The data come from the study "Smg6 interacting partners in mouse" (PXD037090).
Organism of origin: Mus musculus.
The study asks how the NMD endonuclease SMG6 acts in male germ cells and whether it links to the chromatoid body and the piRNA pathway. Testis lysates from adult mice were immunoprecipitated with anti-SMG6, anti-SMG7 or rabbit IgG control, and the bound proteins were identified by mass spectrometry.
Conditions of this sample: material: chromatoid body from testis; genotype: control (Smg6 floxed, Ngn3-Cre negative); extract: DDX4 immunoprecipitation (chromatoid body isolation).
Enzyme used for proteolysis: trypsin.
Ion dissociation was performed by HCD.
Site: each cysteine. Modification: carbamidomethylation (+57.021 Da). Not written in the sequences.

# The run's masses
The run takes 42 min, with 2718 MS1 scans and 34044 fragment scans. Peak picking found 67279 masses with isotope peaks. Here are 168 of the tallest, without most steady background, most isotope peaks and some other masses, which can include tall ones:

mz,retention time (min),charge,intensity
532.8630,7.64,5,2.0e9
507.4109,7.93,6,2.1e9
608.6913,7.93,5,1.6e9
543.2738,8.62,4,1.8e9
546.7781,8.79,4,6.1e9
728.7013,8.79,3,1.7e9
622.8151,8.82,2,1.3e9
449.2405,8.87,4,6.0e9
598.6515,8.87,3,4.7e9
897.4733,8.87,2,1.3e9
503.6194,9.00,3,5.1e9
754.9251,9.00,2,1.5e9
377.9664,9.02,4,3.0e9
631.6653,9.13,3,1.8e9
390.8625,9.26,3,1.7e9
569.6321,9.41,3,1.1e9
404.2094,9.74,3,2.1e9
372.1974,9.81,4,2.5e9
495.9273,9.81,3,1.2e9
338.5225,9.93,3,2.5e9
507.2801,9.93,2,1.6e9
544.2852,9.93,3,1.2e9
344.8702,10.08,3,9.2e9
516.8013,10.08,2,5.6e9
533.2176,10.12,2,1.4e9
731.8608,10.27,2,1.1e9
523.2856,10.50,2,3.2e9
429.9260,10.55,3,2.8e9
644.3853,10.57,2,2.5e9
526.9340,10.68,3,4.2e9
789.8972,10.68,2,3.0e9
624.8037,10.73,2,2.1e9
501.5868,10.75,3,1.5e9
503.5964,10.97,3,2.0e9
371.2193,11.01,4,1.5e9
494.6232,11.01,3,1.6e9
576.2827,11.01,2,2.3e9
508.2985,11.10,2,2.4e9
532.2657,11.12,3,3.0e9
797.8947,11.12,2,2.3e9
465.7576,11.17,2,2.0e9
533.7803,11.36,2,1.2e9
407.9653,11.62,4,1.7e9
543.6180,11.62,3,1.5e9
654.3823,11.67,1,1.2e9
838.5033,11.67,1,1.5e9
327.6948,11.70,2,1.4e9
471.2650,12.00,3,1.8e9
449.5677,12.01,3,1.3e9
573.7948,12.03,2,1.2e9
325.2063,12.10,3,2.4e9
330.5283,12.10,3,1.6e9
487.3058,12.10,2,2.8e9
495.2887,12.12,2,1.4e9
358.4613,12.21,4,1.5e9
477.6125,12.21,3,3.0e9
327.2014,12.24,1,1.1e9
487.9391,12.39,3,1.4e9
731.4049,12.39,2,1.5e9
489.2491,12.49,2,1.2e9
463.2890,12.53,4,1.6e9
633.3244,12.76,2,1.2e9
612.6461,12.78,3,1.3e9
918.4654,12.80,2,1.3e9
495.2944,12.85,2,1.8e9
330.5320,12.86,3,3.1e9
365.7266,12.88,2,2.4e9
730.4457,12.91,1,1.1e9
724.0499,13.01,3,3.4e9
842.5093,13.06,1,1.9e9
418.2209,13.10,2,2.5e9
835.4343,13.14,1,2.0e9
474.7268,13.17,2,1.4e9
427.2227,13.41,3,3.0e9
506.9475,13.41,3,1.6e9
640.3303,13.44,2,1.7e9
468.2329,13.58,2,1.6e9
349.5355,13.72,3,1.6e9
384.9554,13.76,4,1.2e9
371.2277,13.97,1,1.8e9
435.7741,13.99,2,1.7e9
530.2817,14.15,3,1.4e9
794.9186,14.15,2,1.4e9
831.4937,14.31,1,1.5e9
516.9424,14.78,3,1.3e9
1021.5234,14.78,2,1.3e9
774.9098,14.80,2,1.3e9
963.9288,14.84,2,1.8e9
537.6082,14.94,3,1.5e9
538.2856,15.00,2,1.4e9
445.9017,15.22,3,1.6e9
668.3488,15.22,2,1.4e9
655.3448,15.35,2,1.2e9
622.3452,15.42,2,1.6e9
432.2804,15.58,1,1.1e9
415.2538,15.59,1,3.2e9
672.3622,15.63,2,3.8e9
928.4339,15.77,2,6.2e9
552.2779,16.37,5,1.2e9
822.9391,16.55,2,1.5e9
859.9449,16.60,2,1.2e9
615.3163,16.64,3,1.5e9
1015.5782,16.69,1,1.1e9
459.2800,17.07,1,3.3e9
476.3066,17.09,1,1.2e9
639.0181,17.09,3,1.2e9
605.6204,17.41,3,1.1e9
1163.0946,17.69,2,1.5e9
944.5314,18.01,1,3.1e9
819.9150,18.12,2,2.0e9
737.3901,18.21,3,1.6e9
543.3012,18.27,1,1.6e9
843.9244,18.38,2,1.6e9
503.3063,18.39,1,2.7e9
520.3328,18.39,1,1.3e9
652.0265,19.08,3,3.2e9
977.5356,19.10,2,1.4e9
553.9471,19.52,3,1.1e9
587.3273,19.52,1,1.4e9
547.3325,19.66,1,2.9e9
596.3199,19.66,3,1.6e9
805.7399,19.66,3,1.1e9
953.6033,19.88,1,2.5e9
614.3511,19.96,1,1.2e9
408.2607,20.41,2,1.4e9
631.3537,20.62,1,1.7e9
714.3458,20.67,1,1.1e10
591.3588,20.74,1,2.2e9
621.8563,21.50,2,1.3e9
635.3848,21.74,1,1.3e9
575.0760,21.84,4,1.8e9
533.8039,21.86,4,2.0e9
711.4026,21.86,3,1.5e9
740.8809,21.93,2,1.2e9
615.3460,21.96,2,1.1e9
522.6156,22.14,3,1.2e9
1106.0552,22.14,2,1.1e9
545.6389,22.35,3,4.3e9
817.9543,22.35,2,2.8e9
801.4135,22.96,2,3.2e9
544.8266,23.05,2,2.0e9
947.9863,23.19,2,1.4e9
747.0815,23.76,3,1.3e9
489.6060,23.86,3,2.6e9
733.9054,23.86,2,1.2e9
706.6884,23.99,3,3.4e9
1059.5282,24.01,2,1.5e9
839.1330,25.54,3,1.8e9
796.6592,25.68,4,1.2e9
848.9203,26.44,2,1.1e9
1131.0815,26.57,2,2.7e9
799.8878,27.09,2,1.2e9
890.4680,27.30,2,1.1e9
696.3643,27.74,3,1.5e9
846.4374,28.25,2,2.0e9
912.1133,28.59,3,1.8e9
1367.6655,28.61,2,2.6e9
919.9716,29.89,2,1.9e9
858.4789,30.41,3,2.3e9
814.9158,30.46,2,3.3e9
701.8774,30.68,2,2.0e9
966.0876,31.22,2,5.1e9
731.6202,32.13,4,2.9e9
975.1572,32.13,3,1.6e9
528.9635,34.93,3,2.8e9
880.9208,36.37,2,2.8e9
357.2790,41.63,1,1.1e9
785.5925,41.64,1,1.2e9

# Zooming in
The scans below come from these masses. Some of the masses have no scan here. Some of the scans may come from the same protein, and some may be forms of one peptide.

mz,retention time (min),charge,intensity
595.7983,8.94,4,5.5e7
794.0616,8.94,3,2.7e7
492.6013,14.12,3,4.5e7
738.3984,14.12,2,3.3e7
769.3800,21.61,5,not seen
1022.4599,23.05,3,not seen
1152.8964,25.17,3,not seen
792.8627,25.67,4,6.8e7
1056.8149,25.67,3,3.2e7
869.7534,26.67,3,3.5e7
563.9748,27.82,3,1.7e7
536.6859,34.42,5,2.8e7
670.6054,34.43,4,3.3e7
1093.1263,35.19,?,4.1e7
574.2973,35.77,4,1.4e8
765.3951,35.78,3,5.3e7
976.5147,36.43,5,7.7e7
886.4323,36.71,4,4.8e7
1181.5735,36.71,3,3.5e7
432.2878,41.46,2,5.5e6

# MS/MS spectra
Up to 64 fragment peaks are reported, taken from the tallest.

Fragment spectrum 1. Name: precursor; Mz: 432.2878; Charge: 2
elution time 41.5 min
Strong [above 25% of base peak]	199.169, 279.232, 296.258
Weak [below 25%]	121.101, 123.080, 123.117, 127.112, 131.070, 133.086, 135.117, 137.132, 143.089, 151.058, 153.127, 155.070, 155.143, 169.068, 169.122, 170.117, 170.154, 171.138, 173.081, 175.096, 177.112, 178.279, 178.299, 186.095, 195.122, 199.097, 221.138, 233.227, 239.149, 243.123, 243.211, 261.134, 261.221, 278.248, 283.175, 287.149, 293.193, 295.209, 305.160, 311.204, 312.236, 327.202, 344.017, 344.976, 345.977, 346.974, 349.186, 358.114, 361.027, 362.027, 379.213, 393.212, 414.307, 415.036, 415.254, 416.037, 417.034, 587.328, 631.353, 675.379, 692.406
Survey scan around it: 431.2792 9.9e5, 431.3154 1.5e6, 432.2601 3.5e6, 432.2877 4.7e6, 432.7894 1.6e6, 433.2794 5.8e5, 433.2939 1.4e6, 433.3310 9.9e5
Putative peptide: unknown

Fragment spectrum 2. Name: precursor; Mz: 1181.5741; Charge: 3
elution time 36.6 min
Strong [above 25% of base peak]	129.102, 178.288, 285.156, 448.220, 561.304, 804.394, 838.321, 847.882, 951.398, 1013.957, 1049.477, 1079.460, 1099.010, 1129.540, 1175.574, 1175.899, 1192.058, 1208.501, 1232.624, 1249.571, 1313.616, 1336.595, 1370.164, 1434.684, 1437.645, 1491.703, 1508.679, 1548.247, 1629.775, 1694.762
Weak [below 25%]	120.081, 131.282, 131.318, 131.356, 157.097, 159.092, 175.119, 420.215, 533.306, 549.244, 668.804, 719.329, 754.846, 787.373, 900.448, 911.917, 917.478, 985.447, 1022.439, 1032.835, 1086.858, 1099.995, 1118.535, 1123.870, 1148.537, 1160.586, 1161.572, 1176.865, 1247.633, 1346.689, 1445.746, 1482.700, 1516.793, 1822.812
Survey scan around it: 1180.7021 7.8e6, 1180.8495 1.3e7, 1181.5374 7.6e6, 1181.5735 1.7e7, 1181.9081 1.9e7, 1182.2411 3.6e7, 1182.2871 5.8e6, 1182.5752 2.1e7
Putative peptide: GVQYLNEIKDSVVAGFQWATKEGALCEENMR (confidence 99%)
Source protein: Elongation factor 2 (Eef2, P58252)
Peak identities:
120.081	immonium F
129.102	a2
157.097	b2
159.092	immonium W
175.119	y1
285.156	b3
448.220	b4
533.306	a5
549.244	y4
561.304	b5
668.804	y11²⁺
719.329	y12²⁺
754.846	y13²⁺
804.394	b7
838.321	y6
847.882	y14²⁺
900.448	b8-NH3
911.917	y15²⁺
917.478	b8
951.398	y7
985.447	y16²⁺
1013.957	y17²⁺
1022.439	y8
1049.477	y18²⁺
1079.460	y9
1086.858	y28³⁺
1099.010	y19²⁺
1129.540	y29³⁺
1148.537	y20²⁺
1160.586	b10
1175.574	p-H2O³⁺
1175.899	p-NH3³⁺
1192.058	y21²⁺
1208.501	y10
1232.624	b22²⁺
1247.633	b11
1249.571	y22²⁺
1313.616	y23²⁺
1336.595	y11
1346.689	b12
1370.164	y24²⁺
1434.684	y25²⁺
1437.645	y12
1445.746	b13
1482.700	y26-H2O²⁺
1491.703	y26²⁺
1508.679	y13
1516.793	b14
1548.247	y27²⁺
1629.775	y28²⁺
1694.762	y14
1822.812	y15

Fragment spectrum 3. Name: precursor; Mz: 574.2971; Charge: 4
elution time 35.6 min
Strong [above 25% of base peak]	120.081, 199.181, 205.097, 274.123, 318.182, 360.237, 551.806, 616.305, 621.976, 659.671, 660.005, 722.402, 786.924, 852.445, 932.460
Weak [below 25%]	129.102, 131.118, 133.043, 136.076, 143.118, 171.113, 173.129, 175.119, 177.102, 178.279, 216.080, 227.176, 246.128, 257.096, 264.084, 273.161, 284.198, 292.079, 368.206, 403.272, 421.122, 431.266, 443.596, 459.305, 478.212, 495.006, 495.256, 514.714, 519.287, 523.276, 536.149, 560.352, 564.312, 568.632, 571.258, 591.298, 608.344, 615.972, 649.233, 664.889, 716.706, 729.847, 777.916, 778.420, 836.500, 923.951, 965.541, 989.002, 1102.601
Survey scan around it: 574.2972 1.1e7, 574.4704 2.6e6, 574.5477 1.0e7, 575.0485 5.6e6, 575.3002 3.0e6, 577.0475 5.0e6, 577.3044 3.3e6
Putative peptide: FGIICMEDLIHEIYTVGKR (confidence 99%)
Source protein: Large ribosomal subunit protein uL30 (Rpl7, P14148)
Peak identities:
120.081	immonium F
133.043	immonium C(cam)
136.076	immonium Y
143.118	int GI-CO
171.113	int GI
175.119	y1
177.102	a2
199.181	int II-CO
205.097	b2
227.176	int II
246.128	int IC-CO
264.084	int CM-CO
274.123	int IC
284.198	int GII
292.079	int CM
318.182	b3
360.237	y3
368.206	y9³⁺
403.272	a4
421.122	int CME
431.266	b4
443.596	y11³⁺
459.305	y4
495.006	y16⁴⁺
495.256	y16⁴⁺+i
523.276	y17⁴⁺
536.149	int CMED
551.806	y9²⁺
560.352	y5
568.632	y14³⁺
591.298	b5
608.344	y10²⁺
621.976	y15³⁺
659.671	y16³⁺
660.005	y16³⁺+i
664.889	y11²⁺
722.402	y12²⁺
729.847	b12²⁺
777.916	y13-H2O²⁺
778.420	y13-H2O²⁺+i
786.924	y13²⁺
836.500	y7
852.445	y14²⁺
923.951	y15-NH3²⁺
932.460	y15²⁺
965.541	y8
989.002	y16²⁺
1102.601	y9

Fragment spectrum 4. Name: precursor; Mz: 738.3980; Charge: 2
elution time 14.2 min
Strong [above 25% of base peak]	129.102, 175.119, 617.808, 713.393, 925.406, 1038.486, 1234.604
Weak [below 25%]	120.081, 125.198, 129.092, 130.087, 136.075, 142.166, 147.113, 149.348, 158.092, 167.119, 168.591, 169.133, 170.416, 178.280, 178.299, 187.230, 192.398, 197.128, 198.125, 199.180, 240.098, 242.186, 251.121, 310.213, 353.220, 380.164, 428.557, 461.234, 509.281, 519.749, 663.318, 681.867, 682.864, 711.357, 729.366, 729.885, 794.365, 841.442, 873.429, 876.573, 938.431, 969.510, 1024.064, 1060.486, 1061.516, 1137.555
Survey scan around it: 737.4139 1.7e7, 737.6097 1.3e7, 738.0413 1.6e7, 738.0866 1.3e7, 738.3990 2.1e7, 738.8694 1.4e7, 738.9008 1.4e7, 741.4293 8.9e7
Putative peptide: IKPVLMMNKMDR (confidence 99%)
Source protein: Elongation factor 2 (Eef2, P58252)
Peak identities:
158.092	y1-NH3
175.119	y1
242.186	b2
310.213	int PVL
519.749	y8²⁺
617.808	y10²⁺
663.318	y5
729.885	p-NH3²⁺
794.365	y6
925.406	y7
1038.486	y8
1137.555	y9
1234.604	y10

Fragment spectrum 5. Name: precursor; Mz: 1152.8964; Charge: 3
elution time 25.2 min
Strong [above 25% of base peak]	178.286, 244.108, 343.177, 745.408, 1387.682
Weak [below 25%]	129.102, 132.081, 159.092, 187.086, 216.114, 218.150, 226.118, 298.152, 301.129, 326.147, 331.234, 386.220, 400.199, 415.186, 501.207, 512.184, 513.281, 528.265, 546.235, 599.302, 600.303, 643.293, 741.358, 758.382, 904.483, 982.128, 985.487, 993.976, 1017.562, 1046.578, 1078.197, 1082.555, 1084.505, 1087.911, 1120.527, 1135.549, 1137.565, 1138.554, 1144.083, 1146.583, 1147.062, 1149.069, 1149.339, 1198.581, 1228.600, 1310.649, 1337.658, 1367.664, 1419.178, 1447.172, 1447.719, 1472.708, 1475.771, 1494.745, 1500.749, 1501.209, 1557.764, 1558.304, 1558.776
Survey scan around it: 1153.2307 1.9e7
Putative peptide: GWVLGPNNYYSFASQQ(+0.98)QKPEDSTIPSTELAK (confidence 30%); alternatively GWVLGPNNYYSFASQ(+0.98)QQKPEDSTIPSTELAK (confidence 30%); alternatively GWVLGPNNYYSFASQQQ(+0.98)KPEDSTIPSTELAK (confidence 25%)
Source protein: 26S proteasome non-ATPase regulatory subunit 8 (Psmd8, Q9CX56)
Peak identities for the leading candidate:
129.102	y1-H2O
159.092	immonium W
216.114	a2
218.150	y2
244.108	b2
326.147	int PNN
331.234	y3
343.177	b3
415.186	int PSTE
513.281	b5
528.265	int PSTEL
599.302	int PSTELA
643.293	int PEDSTI
745.408	y7
985.487	y18-H2O²⁺
1046.578	y10
1138.554	y21-NH3²⁺
1147.062	y21²⁺
1228.600	y22²⁺
1387.682	y13
1472.708	y26²⁺
1501.209	y27²⁺
1557.764	y28²⁺

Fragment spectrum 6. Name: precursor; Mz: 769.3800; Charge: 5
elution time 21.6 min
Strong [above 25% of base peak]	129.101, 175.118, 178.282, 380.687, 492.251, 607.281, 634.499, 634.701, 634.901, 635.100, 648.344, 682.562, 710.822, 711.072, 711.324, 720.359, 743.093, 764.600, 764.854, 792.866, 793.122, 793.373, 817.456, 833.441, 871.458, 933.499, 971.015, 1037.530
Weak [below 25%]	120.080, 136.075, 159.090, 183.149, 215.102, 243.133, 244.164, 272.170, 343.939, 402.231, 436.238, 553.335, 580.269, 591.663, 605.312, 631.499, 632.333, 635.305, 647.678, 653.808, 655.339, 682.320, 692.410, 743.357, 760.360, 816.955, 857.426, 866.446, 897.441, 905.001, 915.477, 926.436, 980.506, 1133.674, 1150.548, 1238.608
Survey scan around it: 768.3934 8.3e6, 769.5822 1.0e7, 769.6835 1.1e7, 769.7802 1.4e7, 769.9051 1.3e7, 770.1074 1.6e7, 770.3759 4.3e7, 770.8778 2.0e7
Putative peptide: unknown

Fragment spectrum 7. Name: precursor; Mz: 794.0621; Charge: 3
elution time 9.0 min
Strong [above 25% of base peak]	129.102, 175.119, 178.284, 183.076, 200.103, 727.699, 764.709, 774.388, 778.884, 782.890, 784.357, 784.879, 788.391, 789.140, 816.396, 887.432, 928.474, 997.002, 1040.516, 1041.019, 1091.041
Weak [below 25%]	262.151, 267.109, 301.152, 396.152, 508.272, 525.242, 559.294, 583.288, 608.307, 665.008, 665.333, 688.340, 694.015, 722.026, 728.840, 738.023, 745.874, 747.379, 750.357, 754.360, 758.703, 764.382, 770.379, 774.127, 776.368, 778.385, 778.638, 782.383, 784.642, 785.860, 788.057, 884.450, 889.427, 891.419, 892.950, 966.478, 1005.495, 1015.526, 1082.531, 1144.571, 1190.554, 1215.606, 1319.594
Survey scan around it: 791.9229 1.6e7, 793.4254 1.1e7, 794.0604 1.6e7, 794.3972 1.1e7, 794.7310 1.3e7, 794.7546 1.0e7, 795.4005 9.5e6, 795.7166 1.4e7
Putative peptide: AQTSHANLRADAEKAQEQQQR (confidence 99%)
Source protein: Ribosome-binding protein 1 (Rrbp1, Q99PL5)
Peak identities:
175.119	y1
183.076	b2-NH3
200.103	b2
301.152	b3
508.272	y8²⁺
525.242	b5
559.294	y4
583.288	b11²⁺
608.307	y10²⁺
688.340	y5
694.015	y18³⁺
727.699	y19³⁺
747.379	b14²⁺
770.379	y13-H2O²⁺
774.388	b15-NH3²⁺
782.890	b15²⁺
788.057	p-H2O³⁺
788.391	p-NH3³⁺
816.396	y6
887.432	y7
892.950	y15²⁺
928.474	y16²⁺
997.002	y17²⁺
1015.526	y8
1040.516	y18²⁺
1041.019	y18²⁺+i
1082.531	y19-NH3²⁺
1091.041	y19²⁺
1144.571	y9
1215.606	y10

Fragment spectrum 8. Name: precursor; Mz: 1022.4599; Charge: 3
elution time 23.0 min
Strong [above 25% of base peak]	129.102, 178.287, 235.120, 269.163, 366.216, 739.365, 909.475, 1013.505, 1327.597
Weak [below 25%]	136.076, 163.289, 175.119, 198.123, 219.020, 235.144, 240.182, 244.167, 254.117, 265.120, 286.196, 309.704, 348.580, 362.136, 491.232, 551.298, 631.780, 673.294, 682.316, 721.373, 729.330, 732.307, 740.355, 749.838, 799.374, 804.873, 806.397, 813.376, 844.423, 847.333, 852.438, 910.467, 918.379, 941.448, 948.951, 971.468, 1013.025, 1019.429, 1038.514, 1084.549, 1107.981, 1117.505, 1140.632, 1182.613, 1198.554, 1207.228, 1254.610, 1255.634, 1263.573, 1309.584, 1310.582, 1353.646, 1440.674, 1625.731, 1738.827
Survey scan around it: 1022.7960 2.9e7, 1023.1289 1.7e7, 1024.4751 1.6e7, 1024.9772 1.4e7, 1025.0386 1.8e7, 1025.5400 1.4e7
Putative peptide: KSEEEEDATKDTYVIECEGIGMANPHL (confidence 99%)
Source protein: RNA 3'-terminal phosphate cyclase (RtcA, Q9D7H3)
Peak identities:
136.076	immonium Y
198.123	b2-H2O
235.120	int PH
265.120	int TY
269.163	y2
366.216	y3
551.298	y5
631.780	b11²⁺
673.294	b12-H2O²⁺
682.316	b12²⁺
732.307	b6
739.365	y7
804.873	b14-NH3²⁺
813.376	b14²⁺
847.333	b7
852.438	y8
909.475	y9
918.379	b8
1019.429	b9
1038.514	y10
1198.554	y11
1309.584	y12-H2O
1310.582	y12-NH3
1327.597	y12
1440.674	y13
1625.731	b14
1738.827	b15

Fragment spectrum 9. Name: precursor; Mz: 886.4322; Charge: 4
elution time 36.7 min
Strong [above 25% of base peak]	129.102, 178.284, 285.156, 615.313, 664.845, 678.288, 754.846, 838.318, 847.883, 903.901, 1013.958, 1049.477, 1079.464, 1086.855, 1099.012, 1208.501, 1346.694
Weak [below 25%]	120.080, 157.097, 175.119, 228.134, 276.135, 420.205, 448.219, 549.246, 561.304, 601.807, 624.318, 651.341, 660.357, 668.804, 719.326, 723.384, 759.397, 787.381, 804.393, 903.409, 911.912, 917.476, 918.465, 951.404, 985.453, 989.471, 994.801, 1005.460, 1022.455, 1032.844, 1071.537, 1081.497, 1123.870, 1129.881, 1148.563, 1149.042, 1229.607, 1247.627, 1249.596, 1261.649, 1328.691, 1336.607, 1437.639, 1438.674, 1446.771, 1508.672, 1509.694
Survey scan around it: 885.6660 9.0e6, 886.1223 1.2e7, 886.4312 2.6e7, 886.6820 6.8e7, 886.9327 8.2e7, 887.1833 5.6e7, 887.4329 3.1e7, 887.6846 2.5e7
The same neutral mass as scan 2, at another charge and at about the same time. The peaks in common include that scan's y13²⁺, y14²⁺, y15²⁺, y16²⁺, y17²⁺, y18²⁺, y19²⁺ and y28³⁺.
Putative peptide: GVQYLNEIKDSVVAGFQWATKEGALCEENMR (confidence 99%)
Source protein: Elongation factor 2 (Eef2, P58252)
Peak identities:
120.080	immonium F
129.102	a2
157.097	b2
175.119	y1
228.134	int VQ
276.135	int FQ
285.156	b3
420.205	y3
448.219	b4
549.246	y4
561.304	b5
615.313	b11-H2O²⁺
624.318	b11²⁺
664.845	b12-H2O²⁺
668.804	y11²⁺
678.288	y5
719.326	y12²⁺
723.384	b13²⁺
754.846	y13²⁺
804.393	b7
838.318	y6
847.883	y14²⁺
903.409	y15-NH3²⁺
911.912	y15²⁺
917.476	b8
951.404	y7
985.453	y16²⁺
994.801	y26³⁺
1013.958	y17²⁺
1049.477	y18²⁺
1079.464	y9
1086.855	y28³⁺
1099.012	y19²⁺
1208.501	y10
1229.607	b11-H2O
1247.627	b11
1328.691	b12-H2O
1336.607	y11
1346.694	b12
1437.639	y12
1508.672	y13

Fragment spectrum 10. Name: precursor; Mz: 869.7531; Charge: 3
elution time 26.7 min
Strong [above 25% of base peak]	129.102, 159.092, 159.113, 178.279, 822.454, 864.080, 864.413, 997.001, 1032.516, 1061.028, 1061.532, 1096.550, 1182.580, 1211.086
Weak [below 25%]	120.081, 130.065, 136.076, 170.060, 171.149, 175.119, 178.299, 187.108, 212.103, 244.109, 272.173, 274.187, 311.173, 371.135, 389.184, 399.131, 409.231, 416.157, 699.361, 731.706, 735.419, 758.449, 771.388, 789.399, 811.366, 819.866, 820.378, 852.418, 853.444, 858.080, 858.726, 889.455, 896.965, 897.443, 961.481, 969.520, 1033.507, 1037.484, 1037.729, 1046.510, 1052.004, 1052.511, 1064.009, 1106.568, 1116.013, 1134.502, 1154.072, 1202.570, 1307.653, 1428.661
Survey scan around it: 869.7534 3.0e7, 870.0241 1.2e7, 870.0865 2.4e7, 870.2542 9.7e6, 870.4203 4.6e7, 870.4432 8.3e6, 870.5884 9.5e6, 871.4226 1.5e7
Putative peptide: (+42.01)-GEEVSLGEKNISPEQASCGALHPR (confidence 40%)
Source protein: Isoform 4 of SH3 domain-containing kinase-binding protein 1 (Sh3kbp1, Q8R550-4), if the peptide is right
Peak identities:
175.119	y1
272.173	y2
409.231	y3
864.080	p-NH3³⁺
864.413	p-NH3³⁺+i
897.443	y8
1032.516	y19²⁺
1096.550	y10

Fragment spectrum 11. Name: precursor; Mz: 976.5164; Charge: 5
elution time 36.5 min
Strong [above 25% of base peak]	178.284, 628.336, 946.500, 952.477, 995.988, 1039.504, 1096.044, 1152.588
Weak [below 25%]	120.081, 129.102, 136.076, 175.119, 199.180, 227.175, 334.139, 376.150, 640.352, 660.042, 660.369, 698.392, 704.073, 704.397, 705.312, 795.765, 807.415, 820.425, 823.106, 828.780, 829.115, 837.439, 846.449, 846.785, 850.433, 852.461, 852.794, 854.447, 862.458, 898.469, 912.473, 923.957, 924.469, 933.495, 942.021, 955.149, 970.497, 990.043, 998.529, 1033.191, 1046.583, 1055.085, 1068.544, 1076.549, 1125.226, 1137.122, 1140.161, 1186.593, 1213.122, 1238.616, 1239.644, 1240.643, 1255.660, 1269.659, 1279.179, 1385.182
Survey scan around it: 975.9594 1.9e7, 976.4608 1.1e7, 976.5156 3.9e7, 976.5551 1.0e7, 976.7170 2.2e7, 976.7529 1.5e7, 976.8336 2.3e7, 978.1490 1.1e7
Putative peptide: unknown

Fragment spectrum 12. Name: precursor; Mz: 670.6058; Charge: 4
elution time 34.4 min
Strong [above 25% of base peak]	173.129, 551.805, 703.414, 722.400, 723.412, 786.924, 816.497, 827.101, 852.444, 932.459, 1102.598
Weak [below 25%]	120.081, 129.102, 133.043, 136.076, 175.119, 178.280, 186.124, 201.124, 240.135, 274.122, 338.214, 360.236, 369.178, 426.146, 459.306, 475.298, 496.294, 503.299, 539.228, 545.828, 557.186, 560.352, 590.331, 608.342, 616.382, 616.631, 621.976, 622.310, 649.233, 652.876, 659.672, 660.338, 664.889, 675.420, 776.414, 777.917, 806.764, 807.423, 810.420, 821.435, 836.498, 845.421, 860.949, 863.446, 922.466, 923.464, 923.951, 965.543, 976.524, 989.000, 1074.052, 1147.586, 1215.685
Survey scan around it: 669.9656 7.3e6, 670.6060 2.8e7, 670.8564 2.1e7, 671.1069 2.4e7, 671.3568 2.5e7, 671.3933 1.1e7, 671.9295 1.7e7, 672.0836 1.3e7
Against scan 3, this peptide measures about 385.23 Da heavier. The peaks in common include scan 3's y11²⁺, y12²⁺, y13²⁺, y14²⁺, y15²⁺, y15³⁺, y16²⁺ and y16³⁺. Moved by the same mass, divided by the ion's charge: scan 3's b2 to 590.331 (b6 here), b3 to 703.414 (b7 here), b4 to 816.497 (b8 here), b5 to 976.524 (b9 here), b12²⁺ to 922.466 (b16²⁺ here).
Putative peptide: SLGKFGIICMEDLIHEIYTVGKR (confidence 99%)
Source protein: Large ribosomal subunit protein uL30 (Rpl7, P14148)
Peak identities:
120.081	immonium F
133.043	immonium C(cam)
136.076	immonium Y
173.129	a2
175.119	y1
186.124	int GK
201.124	b2
240.135	b3-H2O
274.122	int IC
360.236	y3
459.306	y4
551.805	y9²⁺
560.352	y5
590.331	b6
608.342	y10²⁺
621.976	y15³⁺
622.310	y15³⁺+i
659.672	y16³⁺
664.889	y11²⁺
675.420	a7
703.414	b7
722.400	y12²⁺
723.412	y6
777.917	y13-H2O²⁺
786.924	y13²⁺
816.497	b8
827.101	y21³⁺
836.498	y7
852.444	y14²⁺
922.466	b16²⁺
923.464	y15-H2O²⁺
923.951	y15-NH3²⁺
932.459	y15²⁺
965.543	y8
976.524	b9
989.000	y16²⁺
1074.052	y18²⁺
1102.598	y9
1147.586	y19²⁺
1215.685	y10

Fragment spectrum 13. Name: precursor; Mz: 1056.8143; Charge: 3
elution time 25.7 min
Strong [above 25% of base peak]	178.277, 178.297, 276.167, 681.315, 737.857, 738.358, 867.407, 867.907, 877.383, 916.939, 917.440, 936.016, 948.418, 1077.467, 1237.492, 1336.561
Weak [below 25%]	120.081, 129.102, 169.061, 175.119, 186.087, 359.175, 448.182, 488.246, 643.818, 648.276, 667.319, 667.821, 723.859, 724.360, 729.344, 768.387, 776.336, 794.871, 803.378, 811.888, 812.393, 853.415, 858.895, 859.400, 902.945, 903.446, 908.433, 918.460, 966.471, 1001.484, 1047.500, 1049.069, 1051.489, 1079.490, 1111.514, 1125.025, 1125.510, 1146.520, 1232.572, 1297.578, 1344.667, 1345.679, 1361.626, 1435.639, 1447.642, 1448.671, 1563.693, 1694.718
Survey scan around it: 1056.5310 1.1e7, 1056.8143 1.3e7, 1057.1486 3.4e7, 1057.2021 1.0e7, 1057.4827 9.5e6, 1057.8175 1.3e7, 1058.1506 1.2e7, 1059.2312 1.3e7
Putative peptide: ANFDKESERHFIMQVVCEATQCPDTR (confidence 99%)
Source protein: Importin subunit beta-1 (Kpnb1, P70168)
Peak identities:
120.081	immonium F
169.061	b2-NH3
175.119	y1
186.087	b2
276.167	y2
359.175	int MQV
448.182	b4
488.246	y4
648.276	y5
681.315	b11²⁺
729.344	b12-NH3²⁺
737.857	b12²⁺
738.358	b12²⁺+i
776.336	y6
794.871	b13-NH3²⁺
803.378	b13²⁺
858.895	b14-NH3²⁺
859.400	b14-NH3²⁺+i
867.407	b14²⁺
867.907	b14²⁺+i
877.383	y7
908.433	b15-NH3²⁺
916.939	b15²⁺
917.440	b15²⁺+i
948.418	y8
966.471	b16²⁺
1077.467	y9
1146.520	b19²⁺
1232.572	y20²⁺
1237.492	y10
1336.561	y11
1361.626	b11
1435.639	y12
1563.693	y13
1694.718	y14

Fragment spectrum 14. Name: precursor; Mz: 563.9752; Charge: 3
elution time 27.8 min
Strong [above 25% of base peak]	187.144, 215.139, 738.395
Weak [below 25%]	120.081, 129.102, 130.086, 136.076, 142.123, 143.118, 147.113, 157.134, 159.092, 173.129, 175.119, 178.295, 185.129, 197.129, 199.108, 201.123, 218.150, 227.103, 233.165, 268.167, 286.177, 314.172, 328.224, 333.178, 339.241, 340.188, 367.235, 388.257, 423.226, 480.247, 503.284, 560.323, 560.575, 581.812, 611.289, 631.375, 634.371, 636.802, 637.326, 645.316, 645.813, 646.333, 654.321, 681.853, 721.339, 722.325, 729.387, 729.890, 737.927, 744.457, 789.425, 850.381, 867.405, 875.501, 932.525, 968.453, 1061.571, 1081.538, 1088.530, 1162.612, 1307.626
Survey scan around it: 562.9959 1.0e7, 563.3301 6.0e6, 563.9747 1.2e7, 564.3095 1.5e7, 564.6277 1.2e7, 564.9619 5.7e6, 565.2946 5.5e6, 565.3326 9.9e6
Putative peptide: TILAETEGMLKDLQK (confidence 99%)
Source protein: Ribosome-binding protein 1 (Rrbp1, Q99PL5)
Peak identities:
129.102	y1-H2O
130.086	y1-NH3
147.113	y1
187.144	a2
197.129	b2-H2O
215.139	b2
314.172	int LAE
328.224	b3
388.257	y3
503.284	y4
581.812	y10²⁺
631.375	y5
637.326	y11-H2O²⁺
646.333	y11²⁺
681.853	y12²⁺
729.387	y13-H2O²⁺
729.890	y13-H2O²⁺+i
738.395	y13²⁺
744.457	y6
875.501	y7
932.525	y8
1061.571	y9
1162.612	y10
Likely also present: ALTVPELTQQMFDAK [z=3] - b2 185.129, y2 218.150, b3 286.177, y3 333.178, y4 480.247, y5 611.289, y7 867.405, y8 968.453, y9 1081.538, y11 1307.626

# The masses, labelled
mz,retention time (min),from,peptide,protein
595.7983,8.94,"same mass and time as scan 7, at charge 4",AQTSHANLRADAEKAQEQQQR,Rrbp1
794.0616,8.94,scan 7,AQTSHANLRADAEKAQEQQQR,Rrbp1
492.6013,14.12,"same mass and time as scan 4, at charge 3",IKPVLMMNKMDR,Eef2
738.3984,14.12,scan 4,IKPVLMMNKMDR,Eef2
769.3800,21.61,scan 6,no label,-
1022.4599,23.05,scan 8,KSEEEEDATKDTYVIECEGIGMANPHL,RtcA
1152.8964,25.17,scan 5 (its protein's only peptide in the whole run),GWVLGPNNYYSFASQQ(+0.98)QKPEDSTIPSTELAK (site uncertain),Psmd8 (rests on one peptide)
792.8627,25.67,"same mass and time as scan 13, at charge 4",ANFDKESERHFIMQVVCEATQCPDTR,Kpnb1
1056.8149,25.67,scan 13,ANFDKESERHFIMQVVCEATQCPDTR,Kpnb1
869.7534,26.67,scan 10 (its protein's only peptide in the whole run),(+42.01)-GEEVSLGEKNISPEQASCGALHPR (only a guess),"Sh3kbp1, if the peptide is right (rests on one peptide)"
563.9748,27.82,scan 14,TILAETEGMLKDLQK,Rrbp1
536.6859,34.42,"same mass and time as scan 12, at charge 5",SLGKFGIICMEDLIHEIYTVGKR,Rpl7
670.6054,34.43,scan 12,SLGKFGIICMEDLIHEIYTVGKR,Rpl7
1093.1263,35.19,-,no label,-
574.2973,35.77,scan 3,FGIICMEDLIHEIYTVGKR,Rpl7
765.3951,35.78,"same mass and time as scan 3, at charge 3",FGIICMEDLIHEIYTVGKR,Rpl7
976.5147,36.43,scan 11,no label,-
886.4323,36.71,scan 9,GVQYLNEIKDSVVAGFQWATKEGALCEENMR,Eef2
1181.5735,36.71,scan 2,GVQYLNEIKDSVVAGFQWATKEGALCEENMR,Eef2
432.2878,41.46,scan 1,no label,-

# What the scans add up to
- Scans 2, 4 and 9: 2 peptides of Elongation factor 2 (Eef2, P58252). These scans cover residues 151-162 and 668-698 of its 858 residues.
- Scans 3 and 12: 2 peptides of Large ribosomal subunit protein uL30 (Rpl7, P14148). These scans cover residues 200-222 of its 270 residues.
- Scans 7 and 14: 2 peptides of Ribosome-binding protein 1 (Rrbp1, Q99PL5). These scans cover residues 1097-1117 and 1332-1346 of its 1605 residues.